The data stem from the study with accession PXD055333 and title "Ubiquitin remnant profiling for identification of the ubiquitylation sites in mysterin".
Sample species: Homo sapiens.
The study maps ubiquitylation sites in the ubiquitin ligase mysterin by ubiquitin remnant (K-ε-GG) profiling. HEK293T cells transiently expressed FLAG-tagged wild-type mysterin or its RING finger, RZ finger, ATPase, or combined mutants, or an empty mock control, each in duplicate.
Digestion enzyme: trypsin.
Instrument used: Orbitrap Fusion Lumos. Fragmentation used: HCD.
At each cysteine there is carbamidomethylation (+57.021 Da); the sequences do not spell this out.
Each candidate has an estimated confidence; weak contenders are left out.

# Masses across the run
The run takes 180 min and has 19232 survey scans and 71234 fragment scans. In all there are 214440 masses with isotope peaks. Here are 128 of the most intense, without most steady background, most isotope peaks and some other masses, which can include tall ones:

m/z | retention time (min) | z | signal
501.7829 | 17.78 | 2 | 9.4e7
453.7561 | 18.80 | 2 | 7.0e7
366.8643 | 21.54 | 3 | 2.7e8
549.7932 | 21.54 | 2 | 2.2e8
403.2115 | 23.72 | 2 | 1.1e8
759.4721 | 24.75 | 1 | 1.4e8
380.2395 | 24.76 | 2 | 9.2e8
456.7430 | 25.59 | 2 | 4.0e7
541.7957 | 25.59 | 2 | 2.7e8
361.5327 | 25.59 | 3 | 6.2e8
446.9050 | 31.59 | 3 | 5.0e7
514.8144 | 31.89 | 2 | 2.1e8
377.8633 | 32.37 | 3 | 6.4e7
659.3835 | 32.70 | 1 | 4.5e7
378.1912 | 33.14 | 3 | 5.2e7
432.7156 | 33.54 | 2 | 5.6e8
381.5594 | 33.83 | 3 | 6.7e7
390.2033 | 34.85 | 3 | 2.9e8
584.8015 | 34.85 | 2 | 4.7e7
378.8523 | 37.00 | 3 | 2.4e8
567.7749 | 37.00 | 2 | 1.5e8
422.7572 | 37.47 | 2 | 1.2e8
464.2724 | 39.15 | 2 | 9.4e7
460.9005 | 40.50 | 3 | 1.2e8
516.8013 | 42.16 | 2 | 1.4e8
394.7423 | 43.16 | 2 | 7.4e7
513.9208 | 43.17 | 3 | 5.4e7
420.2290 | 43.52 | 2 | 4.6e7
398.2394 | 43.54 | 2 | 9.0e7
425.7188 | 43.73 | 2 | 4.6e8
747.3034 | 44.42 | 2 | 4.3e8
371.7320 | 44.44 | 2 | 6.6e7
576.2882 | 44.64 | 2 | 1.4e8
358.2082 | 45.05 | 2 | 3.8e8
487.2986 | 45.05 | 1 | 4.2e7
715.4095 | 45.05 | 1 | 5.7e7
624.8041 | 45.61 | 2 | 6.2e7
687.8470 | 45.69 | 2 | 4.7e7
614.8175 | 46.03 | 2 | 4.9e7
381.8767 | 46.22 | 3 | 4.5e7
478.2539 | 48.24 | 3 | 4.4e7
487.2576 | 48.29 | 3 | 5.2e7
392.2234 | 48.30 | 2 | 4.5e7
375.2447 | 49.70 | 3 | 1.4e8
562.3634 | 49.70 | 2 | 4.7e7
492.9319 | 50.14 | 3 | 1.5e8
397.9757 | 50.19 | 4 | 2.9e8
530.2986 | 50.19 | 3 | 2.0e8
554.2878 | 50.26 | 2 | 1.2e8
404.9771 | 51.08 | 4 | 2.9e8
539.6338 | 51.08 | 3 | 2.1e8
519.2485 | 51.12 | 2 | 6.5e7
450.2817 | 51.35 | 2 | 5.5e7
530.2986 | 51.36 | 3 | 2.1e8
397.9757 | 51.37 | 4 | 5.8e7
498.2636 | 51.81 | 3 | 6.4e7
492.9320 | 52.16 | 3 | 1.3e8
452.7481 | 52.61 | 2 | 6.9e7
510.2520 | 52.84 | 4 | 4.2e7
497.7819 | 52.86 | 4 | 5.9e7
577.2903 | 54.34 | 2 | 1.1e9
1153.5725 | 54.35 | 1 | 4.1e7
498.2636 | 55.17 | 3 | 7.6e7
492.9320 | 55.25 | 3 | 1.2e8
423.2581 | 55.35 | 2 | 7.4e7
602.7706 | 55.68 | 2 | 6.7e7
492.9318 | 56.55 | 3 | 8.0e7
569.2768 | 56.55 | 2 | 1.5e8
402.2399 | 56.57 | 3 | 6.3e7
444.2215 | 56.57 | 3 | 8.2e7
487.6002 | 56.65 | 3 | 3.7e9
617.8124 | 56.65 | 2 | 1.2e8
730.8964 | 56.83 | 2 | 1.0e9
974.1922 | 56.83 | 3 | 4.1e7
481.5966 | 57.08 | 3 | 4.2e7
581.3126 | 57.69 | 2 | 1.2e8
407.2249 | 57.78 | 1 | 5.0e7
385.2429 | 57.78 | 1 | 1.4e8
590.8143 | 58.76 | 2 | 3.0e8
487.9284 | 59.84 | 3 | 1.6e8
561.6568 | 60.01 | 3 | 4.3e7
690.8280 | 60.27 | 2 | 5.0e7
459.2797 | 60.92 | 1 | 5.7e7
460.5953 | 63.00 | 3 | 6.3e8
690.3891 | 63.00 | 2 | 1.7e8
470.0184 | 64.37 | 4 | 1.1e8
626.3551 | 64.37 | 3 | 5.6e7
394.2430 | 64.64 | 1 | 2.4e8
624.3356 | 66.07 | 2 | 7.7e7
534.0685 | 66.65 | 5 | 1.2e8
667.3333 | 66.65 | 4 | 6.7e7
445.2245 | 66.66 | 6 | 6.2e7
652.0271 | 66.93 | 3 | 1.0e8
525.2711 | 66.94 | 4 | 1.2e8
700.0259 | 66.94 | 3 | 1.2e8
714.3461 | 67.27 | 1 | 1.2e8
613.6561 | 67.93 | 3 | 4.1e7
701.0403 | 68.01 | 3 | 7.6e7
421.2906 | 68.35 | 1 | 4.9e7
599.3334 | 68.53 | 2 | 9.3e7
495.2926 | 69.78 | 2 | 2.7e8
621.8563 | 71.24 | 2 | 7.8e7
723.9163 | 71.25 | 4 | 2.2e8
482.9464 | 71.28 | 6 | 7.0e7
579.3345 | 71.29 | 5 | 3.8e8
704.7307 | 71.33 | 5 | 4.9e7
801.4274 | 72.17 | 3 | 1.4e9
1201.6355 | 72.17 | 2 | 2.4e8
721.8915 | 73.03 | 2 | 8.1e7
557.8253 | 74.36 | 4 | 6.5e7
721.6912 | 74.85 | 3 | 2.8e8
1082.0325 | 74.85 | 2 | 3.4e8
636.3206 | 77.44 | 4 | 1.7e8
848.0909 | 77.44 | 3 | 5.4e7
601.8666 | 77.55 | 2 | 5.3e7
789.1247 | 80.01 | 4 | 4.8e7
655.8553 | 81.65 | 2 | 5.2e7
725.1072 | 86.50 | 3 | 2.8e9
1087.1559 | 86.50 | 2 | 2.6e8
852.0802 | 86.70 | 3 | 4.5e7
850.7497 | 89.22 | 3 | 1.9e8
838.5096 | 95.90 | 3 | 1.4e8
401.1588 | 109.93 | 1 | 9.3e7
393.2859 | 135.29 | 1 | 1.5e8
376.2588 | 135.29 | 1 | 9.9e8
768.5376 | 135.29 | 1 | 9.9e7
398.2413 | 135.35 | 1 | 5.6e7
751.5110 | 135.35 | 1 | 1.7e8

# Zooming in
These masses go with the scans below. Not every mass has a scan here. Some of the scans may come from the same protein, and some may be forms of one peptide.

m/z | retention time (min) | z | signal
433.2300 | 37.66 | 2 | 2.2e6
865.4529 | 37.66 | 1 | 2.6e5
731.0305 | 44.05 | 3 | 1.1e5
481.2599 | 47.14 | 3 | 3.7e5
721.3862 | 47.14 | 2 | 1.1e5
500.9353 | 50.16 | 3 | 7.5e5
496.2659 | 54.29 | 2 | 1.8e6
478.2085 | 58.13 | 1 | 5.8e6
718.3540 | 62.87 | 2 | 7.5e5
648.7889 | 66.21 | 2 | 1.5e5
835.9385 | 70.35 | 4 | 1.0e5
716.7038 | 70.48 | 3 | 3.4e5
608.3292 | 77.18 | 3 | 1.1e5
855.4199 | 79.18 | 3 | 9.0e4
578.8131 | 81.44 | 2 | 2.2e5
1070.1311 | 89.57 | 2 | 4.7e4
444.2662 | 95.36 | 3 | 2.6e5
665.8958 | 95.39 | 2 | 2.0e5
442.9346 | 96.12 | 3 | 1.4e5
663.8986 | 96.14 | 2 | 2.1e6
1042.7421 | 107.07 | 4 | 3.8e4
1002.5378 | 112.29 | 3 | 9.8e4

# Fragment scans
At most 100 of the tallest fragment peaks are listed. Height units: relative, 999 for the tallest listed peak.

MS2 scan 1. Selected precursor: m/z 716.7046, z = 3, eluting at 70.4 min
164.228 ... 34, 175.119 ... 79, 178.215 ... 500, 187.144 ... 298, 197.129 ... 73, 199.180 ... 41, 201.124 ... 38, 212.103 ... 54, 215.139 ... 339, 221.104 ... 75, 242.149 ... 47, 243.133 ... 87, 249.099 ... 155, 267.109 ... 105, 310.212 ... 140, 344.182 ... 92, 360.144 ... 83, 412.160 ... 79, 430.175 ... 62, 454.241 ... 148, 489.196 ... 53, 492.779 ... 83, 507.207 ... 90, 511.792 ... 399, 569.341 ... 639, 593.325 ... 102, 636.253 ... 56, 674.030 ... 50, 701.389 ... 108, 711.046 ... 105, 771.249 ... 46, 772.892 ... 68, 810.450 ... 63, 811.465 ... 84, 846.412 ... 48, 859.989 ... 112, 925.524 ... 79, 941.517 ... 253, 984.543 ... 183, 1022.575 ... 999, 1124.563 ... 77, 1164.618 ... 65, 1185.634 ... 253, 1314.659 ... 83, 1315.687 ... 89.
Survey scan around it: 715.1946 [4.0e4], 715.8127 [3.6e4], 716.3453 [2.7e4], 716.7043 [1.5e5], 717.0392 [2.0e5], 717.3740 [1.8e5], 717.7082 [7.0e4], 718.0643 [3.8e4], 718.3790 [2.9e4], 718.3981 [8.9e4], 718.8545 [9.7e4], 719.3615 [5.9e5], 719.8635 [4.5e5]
Ions assigned:
175.12 → y1
569.34 → y5
811.47 → y6
925.52 → y7
1022.58 → y8
511.79 → y8++
1185.63 → y9
593.33 → y9++
1314.66 → y10
772.89 → y12++
846.41 → y13++
215.14 → b2
197.13 → b2-H2O
310.21 → b3-H2O
187.14 → a2
201.12 → int. TV
212.10 → int. PN
243.13 → int. IE
344.18 → int. TIE
454.24 → int. PNK(gg)
507.21 → int. EFTE
Rank 1: LTIEFTEEYPNK(gg)PPTVR
Certainty: 99%
From: Ubiquitin-conjugating enzyme E2 A (UBE2A, P49459)

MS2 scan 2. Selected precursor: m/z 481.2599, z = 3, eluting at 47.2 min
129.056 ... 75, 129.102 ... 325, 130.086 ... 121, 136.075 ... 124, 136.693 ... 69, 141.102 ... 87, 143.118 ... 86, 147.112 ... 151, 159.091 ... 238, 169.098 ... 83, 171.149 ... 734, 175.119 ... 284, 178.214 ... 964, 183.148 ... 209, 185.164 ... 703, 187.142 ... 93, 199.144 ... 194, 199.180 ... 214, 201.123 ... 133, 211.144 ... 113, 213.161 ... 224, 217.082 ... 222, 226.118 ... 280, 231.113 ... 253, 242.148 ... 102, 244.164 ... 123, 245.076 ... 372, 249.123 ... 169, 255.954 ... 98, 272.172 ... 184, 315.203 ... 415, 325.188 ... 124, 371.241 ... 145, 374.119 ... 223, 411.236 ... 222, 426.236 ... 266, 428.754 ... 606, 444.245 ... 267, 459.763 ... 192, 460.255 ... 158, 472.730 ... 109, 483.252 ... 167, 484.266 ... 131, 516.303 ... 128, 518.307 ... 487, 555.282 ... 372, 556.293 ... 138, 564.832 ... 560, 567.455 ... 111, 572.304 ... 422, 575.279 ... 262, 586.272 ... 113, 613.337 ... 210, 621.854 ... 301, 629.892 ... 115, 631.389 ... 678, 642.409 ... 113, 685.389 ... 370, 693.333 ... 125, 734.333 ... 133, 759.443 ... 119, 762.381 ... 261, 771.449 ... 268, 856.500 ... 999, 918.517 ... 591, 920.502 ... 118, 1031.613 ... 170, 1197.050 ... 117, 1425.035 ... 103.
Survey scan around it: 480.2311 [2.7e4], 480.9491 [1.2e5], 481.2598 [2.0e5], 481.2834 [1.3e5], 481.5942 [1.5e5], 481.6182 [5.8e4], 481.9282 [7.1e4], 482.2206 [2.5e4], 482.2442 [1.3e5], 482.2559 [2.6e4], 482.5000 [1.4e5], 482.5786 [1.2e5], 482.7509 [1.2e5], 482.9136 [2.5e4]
Ions assigned:
175.12 → y1
518.31 → y3
631.39 → y4
759.44 → y5
856.50 → y6
428.75 → y6++
213.16 → b2
586.27 → b5
484.27 → y7-H2O++
185.16 → a2
374.12 → int. DEE
Rank 1: LVDEEPQLTK(gg)R
Certainty: 99%
From: ATP-binding cassette sub-family F member 2 (ABCF2, Q9UG63)
Likely co-fragmented peptide: EFIQEPAK, 2+, precursor 481.25. Ions: y1 147.11, y3 315.20, y4 444.25, y5 572.30, y6 685.39

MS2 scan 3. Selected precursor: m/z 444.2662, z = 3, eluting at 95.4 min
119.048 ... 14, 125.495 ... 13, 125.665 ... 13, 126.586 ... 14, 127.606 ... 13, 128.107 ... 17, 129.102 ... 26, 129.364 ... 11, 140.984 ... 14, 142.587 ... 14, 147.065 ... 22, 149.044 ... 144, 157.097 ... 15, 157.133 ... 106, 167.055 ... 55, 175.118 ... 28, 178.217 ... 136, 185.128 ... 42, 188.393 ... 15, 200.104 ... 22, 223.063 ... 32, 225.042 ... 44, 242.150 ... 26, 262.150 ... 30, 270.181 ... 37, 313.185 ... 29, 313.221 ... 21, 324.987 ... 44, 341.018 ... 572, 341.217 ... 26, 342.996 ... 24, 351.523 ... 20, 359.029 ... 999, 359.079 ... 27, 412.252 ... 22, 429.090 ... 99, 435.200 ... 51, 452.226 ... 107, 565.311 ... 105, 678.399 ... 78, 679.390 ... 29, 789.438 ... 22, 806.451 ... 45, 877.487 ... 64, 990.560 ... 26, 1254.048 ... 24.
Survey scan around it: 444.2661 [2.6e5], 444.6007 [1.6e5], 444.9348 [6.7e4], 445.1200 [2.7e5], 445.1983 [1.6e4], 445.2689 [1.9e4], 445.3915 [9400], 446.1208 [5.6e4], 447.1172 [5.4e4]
Ions assigned:
175.12 → y1
262.15 → y2
452.23 → y3
565.31 → y4
678.40 → y5
806.45 → y6
877.49 → y7
990.56 → y8
185.13 → b2
242.15 → b3
341.22 → b4
435.20 → y3-NH3
157.13 → a2
313.22 → a4
270.18 → int. LGV
313.19 → int. LAQ
412.25 → int. VLAQ
Rank 1: ALGVLAQLIW(kyn)SR
Certainty: 90%
From: Citrate synthase, mitochondrial (CS, O75390)

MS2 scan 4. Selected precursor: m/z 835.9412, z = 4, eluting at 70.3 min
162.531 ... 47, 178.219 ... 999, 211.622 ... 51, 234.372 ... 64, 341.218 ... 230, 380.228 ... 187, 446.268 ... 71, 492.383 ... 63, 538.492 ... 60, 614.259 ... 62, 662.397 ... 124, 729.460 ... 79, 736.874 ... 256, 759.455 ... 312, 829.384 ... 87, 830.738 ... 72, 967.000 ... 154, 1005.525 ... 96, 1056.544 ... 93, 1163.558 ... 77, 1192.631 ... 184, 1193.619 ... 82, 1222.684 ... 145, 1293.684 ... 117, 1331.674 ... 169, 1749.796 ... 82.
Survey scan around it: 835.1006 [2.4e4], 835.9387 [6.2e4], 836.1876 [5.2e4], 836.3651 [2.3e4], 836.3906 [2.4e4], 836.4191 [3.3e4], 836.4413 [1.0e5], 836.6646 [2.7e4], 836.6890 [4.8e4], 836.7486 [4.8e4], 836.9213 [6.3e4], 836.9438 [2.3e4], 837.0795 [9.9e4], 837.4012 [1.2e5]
Ions assigned: no ion series assigned
Rank 1: unassigned

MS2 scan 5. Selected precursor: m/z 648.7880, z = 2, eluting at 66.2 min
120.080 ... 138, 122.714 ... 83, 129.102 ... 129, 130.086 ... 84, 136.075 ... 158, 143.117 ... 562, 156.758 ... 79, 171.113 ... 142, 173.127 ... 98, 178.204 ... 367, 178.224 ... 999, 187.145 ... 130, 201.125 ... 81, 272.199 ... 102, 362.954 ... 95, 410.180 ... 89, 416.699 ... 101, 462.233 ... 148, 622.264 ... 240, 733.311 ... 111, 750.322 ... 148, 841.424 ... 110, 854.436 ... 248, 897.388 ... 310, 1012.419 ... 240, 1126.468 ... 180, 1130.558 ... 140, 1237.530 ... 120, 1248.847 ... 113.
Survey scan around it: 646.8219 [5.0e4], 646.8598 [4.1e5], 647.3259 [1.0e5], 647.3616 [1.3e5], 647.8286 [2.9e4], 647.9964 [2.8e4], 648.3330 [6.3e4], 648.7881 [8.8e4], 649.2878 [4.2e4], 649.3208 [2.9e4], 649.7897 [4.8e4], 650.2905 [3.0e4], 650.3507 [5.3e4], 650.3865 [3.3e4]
Ions assigned:
462.23 → y3
622.26 → y4
750.32 → y5
897.39 → y6
1012.42 → y7
1126.47 → y8
171.11 → b2
129.10 → y1-H2O
130.09 → y1-NH3
143.12 → a2
120.08 → immonium F
Rank 1: GLNDFQCWEK
Certainty: 99%
From: DNA replication complex GINS protein PSF3 (GINS3, Q9BRX5)

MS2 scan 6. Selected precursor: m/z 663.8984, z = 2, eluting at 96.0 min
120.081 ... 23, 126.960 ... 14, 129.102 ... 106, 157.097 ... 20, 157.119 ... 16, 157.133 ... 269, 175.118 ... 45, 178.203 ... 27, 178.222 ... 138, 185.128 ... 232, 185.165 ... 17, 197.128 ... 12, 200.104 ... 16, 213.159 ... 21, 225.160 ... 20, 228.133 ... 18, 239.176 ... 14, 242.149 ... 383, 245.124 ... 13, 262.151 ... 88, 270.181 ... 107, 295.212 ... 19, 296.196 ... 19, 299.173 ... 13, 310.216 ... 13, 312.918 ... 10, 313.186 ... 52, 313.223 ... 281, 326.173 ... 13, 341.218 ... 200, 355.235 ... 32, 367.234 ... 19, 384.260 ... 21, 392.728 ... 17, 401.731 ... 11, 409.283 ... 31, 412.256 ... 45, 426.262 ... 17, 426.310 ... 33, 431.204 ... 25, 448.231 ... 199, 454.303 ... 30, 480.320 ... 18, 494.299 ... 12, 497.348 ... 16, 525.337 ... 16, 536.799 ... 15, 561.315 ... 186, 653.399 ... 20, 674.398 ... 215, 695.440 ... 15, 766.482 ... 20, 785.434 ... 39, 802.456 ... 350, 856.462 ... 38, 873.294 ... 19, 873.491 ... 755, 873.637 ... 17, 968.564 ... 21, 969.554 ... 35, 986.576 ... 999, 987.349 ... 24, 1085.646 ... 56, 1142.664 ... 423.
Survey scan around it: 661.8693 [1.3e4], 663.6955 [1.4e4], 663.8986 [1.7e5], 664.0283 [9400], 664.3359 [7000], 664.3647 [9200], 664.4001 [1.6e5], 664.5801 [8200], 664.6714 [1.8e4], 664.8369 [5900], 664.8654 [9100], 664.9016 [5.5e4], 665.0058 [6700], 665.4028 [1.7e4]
Compared with scan 3, the neutral mass is about 3.99 Da lighter. Shared peaks include scan 3's b2, b3, b4, y1 and y2. Moved by the same mass: that scan's y3 to 448.23, y4 to 561.32, y5 to 674.40, y6 to 802.46, y7 to 873.49.
Ions assigned:
175.12 → y1
262.15 → y2
448.23 → y3
561.32 → y4
674.40 → y5
802.46 → y6
401.73 → y6++
873.49 → y7
986.58 → y8
1085.65 → y9
1142.66 → y10
185.13 → b2
242.15 → b3
341.22 → b4
454.30 → b5
525.34 → b6
653.40 → b7
766.48 → b8
245.12 → y2-NH3
431.20 → y3-NH3
785.43 → y6-NH3
392.73 → y6-H2O++
856.46 → y7-NH3
968.56 → y8-H2O
969.55 → y8-NH3
157.13 → a2
313.22 → a4
426.31 → a5
129.10 → int. GV-CO
157.10 → int. GV
185.17 → int. VL-CO
200.10 → int. AQ
213.16 → int. VL
270.18 → int. LGV
313.19 → int. LAQ
355.24 → int. QLI
412.26 → int. VLAQ
Rank 1: ALGVLAQLIWSR
Certainty: 99%
From: Citrate synthase, mitochondrial (CS, O75390)

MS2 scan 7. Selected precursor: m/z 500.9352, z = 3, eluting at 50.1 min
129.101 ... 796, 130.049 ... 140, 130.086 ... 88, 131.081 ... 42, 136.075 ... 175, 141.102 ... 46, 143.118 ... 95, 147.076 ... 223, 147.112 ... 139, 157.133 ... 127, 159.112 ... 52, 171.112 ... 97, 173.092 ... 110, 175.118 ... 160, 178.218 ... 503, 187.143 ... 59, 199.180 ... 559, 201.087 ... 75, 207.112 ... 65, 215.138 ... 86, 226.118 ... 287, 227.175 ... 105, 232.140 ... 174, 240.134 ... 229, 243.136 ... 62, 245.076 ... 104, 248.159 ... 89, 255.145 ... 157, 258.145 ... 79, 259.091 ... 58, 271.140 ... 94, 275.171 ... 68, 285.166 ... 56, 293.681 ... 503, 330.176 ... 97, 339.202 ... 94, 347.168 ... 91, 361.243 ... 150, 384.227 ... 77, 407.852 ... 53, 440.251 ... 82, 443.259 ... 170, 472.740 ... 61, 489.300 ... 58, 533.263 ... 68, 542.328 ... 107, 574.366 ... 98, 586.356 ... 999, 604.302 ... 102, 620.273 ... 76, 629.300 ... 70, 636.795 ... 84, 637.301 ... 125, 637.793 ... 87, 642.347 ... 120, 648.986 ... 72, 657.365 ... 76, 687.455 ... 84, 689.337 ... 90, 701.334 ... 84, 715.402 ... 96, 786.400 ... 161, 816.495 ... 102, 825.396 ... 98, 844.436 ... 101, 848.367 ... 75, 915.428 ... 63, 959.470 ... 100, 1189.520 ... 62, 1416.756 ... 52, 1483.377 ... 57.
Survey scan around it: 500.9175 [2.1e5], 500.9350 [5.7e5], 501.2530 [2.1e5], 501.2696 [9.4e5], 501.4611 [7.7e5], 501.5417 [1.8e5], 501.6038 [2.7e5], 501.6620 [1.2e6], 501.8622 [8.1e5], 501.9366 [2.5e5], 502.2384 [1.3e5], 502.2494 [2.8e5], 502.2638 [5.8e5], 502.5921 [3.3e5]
Ions assigned:
147.11 → y1
248.16 → y2
361.24 → y3
489.30 → y4
586.36 → y5
293.68 → y5++
715.40 → y6
844.44 → y7
959.47 → y8
330.18 → b2
443.26 → b3
542.33 → b4
786.40 → b6
915.43 → b7
129.10 → y1-H2O
130.09 → y1-NH3
285.17 → y5-NH3++
339.20 → int. PQL
440.25 → int. PQLT
Rank 1: SK(gg)LVDEEPQLTK
Certainty: 99%
From: ATP-binding cassette sub-family F member 2 (ABCF2, Q9UG63)

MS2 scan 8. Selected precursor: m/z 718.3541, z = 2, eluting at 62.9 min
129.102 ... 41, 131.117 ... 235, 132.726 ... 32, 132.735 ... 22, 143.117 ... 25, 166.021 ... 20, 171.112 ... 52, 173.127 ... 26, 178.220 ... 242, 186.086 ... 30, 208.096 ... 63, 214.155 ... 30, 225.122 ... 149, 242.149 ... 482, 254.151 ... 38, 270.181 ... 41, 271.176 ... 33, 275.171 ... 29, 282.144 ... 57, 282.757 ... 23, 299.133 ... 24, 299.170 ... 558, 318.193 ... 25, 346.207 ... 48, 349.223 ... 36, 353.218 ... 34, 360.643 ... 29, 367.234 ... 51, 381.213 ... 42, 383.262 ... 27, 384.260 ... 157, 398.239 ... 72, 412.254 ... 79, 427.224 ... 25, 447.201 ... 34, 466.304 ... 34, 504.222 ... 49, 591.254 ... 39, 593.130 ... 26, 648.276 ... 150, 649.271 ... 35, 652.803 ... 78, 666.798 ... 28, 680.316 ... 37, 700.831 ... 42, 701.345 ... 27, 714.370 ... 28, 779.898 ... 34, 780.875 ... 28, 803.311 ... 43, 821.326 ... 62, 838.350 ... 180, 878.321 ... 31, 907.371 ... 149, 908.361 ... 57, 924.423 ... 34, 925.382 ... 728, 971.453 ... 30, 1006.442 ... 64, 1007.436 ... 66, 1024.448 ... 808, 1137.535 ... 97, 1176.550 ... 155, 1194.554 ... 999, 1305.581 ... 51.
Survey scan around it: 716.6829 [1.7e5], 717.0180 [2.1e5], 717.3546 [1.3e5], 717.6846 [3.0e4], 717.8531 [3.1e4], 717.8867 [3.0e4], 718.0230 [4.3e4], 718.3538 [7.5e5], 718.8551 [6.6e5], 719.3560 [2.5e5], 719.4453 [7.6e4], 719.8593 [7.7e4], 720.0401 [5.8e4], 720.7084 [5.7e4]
Ions assigned: no ion series assigned
Rank 1: unknown

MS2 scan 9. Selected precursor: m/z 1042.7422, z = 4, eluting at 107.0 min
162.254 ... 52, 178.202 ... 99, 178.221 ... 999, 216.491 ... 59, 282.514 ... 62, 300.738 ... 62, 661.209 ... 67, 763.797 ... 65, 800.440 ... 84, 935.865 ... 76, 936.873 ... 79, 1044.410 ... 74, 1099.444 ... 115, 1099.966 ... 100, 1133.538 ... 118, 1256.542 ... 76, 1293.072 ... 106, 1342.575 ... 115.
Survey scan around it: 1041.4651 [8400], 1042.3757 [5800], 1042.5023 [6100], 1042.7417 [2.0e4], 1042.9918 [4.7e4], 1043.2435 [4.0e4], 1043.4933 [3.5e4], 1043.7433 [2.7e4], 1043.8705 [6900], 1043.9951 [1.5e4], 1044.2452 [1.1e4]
Ions assigned:
763.80 → y12++
935.87 → y16++
1099.44 → y19++
1256.54 → y22++
1342.58 → y24++
Rank 1: TDEQALLSSILAK(gg)TASNIIDVSAADSQGMEQHEYM(ox)DR
Certainty: 30%
Alternatives: TDEQALLSSILAK(gg)TASNIIDVSAADSQGM(ox)EQHEYMDR, probability 30%
From: Ragulator complex protein LAMTOR1 (LAMTOR1, Q6IAA8), if the peptide is right

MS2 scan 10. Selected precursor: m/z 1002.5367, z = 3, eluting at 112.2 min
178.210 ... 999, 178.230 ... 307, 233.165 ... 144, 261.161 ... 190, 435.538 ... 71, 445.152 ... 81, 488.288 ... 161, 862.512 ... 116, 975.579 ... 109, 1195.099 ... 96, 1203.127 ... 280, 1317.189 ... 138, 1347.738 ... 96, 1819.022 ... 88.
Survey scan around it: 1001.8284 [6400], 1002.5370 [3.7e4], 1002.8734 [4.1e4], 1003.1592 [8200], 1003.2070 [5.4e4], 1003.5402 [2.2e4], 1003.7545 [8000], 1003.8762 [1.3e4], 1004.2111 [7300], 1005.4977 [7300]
Ions assigned:
862.51 → y8
1203.13 → y20++
261.16 → b2
488.29 → b5
233.17 → a2
Rank 1: LFIGGLPNYLNDDQVK(gg)ELLTSFGPLK
Certainty: 60%
From: Splicing factor U2AF 65 kDa subunit (U2AF2, P26368), if the peptide is right

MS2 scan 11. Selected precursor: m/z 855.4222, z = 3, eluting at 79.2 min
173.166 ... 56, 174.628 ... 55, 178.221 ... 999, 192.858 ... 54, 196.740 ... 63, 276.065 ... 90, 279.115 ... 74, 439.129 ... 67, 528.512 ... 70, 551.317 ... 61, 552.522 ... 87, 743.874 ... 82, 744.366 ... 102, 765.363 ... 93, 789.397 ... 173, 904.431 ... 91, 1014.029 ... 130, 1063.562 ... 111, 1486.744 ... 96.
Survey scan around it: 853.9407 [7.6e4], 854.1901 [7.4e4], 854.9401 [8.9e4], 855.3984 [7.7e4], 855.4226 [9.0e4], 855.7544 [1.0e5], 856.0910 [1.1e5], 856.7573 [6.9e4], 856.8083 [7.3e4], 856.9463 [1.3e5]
Ions assigned:
1486.74 → y13
743.87 → y13++
1014.03 → y18++
1063.56 → y19++
276.07 → b2
439.13 → b3
Rank 1: DCYVLSQLVGEK(gg)GHVTGIDMTK
Certainty: 55%
From: Arsenite methyltransferase (AS3MT, Q9HBK9), if the peptide is right

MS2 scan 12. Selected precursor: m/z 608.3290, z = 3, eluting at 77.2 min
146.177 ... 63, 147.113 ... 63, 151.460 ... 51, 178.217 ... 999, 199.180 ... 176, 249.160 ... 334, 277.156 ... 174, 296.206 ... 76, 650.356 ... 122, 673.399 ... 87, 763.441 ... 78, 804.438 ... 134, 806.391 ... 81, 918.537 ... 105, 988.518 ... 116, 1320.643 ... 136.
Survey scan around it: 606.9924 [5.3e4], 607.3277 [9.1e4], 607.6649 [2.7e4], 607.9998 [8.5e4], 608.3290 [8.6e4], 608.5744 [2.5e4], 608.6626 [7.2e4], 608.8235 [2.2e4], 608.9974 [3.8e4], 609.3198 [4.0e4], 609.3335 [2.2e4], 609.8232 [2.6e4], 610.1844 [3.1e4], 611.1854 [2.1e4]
Ions assigned:
147.11 → y1
650.36 → y4
763.44 → y5
1320.64 → y10
277.16 → b2
988.52 → y7-NH3
249.16 → a2
Rank 1: YLILDEAQNIK(gg)NFK
Certainty: 90%
From: Helicase SRCAP (SRCAP, Q6ZRS2)

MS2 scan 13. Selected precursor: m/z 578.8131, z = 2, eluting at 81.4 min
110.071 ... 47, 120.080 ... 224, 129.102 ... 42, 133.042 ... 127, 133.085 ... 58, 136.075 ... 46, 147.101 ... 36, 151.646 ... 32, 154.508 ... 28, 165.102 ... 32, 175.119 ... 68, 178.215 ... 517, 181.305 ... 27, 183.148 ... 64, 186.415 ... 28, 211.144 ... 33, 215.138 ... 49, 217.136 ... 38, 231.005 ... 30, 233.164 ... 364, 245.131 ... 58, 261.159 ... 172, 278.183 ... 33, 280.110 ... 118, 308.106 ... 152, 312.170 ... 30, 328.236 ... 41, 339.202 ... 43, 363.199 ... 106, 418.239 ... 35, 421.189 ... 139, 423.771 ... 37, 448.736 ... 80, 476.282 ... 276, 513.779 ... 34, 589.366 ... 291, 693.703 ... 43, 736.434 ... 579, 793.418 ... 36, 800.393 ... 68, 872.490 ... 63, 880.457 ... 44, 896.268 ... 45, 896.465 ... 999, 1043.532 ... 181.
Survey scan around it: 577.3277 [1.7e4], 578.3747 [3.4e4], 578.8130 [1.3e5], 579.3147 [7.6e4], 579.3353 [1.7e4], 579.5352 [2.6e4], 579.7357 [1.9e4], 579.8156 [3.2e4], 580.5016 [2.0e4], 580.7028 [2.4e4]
Ions assigned:
175.12 → y1
363.20 → y3
476.28 → y4
589.37 → y5
736.43 → y6
896.47 → y7
448.74 → y7++
1043.53 → y8
261.16 → b2
421.19 → b3
233.16 → a2
280.11 → int. FC-CO
308.11 → int. FC
120.08 → immonium F
133.04 → immonium C(cam)
Rank 1: IFCFILSTR
Certainty: 99%
From: Helicase SRCAP (SRCAP, Q6ZRS2)

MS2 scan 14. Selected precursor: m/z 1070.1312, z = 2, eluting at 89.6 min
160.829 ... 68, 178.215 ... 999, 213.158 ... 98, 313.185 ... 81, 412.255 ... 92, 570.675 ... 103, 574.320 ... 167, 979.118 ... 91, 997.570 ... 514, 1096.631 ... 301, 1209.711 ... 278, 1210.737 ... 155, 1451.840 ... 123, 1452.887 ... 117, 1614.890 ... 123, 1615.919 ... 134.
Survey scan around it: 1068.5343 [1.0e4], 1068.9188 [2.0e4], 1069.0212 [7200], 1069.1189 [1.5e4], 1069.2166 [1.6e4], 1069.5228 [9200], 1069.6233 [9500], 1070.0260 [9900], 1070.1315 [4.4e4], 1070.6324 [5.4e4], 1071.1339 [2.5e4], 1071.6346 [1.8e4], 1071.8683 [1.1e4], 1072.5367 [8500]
Ions assigned:
574.32 → y5
997.57 → y9
1096.63 → y10
1209.71 → y11
1451.84 → y12
1614.89 → y13
213.16 → b2
412.26 → b4
313.19 → int. AQL
Rank 1: LVAQLYK(gg)IVPNVLLEQGK
Certainty: 90%
From: Citrate synthase, mitochondrial (CS, O75390)

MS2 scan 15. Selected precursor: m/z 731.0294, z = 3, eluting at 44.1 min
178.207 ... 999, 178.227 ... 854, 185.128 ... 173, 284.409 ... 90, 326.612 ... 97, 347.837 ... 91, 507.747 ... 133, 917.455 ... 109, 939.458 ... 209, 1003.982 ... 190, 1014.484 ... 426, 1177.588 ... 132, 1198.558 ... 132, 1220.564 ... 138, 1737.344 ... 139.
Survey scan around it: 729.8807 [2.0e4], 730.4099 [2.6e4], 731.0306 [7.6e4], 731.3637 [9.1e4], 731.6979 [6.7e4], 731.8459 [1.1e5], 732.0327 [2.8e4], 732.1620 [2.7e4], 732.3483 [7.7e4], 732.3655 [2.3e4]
Ions assigned:
1014.48 → y10
507.75 → y10++
939.46 → y17++
1003.98 → y18++
185.13 → b2
1177.59 → b10
Rank 1: LAELQAK(gg)HGDPGDAAQQEAK
Certainty: 60%
From: Programmed cell death protein 5 (PDCD5, O14737), if the peptide is right

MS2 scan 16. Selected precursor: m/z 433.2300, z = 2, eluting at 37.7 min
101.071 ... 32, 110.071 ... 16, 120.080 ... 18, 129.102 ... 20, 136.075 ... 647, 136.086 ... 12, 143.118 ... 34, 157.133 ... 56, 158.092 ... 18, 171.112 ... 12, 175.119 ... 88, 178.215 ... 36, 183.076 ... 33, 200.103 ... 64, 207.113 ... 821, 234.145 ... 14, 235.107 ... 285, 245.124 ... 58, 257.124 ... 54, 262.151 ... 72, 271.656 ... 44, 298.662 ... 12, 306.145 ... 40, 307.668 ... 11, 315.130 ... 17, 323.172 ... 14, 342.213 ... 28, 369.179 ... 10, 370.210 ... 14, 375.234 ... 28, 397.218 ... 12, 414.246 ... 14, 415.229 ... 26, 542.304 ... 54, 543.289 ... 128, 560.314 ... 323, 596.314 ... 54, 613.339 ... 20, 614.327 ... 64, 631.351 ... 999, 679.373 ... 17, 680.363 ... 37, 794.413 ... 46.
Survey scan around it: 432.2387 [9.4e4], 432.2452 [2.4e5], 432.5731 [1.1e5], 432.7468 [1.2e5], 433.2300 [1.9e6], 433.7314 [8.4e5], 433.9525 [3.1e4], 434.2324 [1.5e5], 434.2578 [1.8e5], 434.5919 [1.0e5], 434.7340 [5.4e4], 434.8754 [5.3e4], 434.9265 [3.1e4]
Ions assigned:
175.12 → y1
262.15 → y2
375.23 → y3
560.31 → y5
631.35 → y6
794.41 → y7
235.11 → b2
306.15 → b3
158.09 → y1-NH3
245.12 → y2-NH3
414.25 → y4-H2O
415.23 → y4-NH3
542.30 → y5-H2O
543.29 → y5-NH3
271.66 → y5-H2O++
613.34 → y6-H2O
614.33 → y6-NH3
307.67 → y6-NH3++
207.11 → a2
143.12 → int. GI-CO
171.11 → int. GI
200.10 → int. AQ
257.12 → int. AQG
370.21 → int. AQGI
101.07 → immonium Q
136.08 → immonium Y
Rank 1: AYAQGISR
Certainty: 99%
From: Citrate synthase, mitochondrial (CS, O75390)

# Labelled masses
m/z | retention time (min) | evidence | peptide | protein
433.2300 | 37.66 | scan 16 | AYAQGISR | CS
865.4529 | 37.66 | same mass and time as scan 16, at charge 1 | AYAQGISR | CS
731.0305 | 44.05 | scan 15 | LAELQAK(gg)HGDPGDAAQQEAK (uncertain) | PDCD5, if the peptide is right
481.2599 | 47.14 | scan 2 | LVDEEPQLTK(gg)R | ABCF2
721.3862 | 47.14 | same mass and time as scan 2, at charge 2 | LVDEEPQLTK(gg)R | ABCF2
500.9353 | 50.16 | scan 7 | SK(gg)LVDEEPQLTK | ABCF2
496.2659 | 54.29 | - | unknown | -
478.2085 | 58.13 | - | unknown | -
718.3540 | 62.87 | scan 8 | unknown | -
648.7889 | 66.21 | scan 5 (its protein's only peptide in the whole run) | GLNDFQCWEK | GINS3 (rests on one peptide)
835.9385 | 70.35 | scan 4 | unknown | -
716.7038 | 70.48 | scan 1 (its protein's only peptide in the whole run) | LTIEFTEEYPNK(gg)PPTVR | UBE2A (rests on one peptide)
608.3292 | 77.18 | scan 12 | YLILDEAQNIK(gg)NFK | SRCAP
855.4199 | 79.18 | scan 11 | DCYVLSQLVGEK(gg)GHVTGIDMTK (uncertain) | AS3MT, if the peptide is right
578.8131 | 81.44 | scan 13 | IFCFILSTR | SRCAP
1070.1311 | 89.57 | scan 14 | LVAQLYK(gg)IVPNVLLEQGK | CS
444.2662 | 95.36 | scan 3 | ALGVLAQLIW(kyn)SR | CS
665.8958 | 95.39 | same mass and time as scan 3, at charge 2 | ALGVLAQLIW(kyn)SR | CS
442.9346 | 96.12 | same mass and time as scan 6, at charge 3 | ALGVLAQLIWSR | CS
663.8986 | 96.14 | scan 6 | ALGVLAQLIWSR | CS
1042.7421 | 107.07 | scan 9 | TDEQALLSSILAK(gg)TASNIIDVSAADSQGMEQHEYM(ox)DR (only a guess) | LAMTOR1, if the peptide is right
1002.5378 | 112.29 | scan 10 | LFIGGLPNYLNDDQVK(gg)ELLTSFGPLK (uncertain) | U2AF2, if the peptide is right

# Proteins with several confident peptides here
- Scans 2 and 7: 2 peptides of ATP-binding cassette sub-family F member 2 (ABCF2, Q9UG63). These scans cover residues 607-619 of its 623 residues.
- Scans 3, 6, 14 and 16: 3 peptides of Citrate synthase, mitochondrial (CS, O75390). These scans cover residues 184-191, 376-393 and 429-440 of its 466 residues.
- Scans 12 and 13: 2 peptides of Helicase SRCAP (SRCAP, Q6ZRS2). These scans cover residues 742-755 and 2111-2119 of its 3230 residues.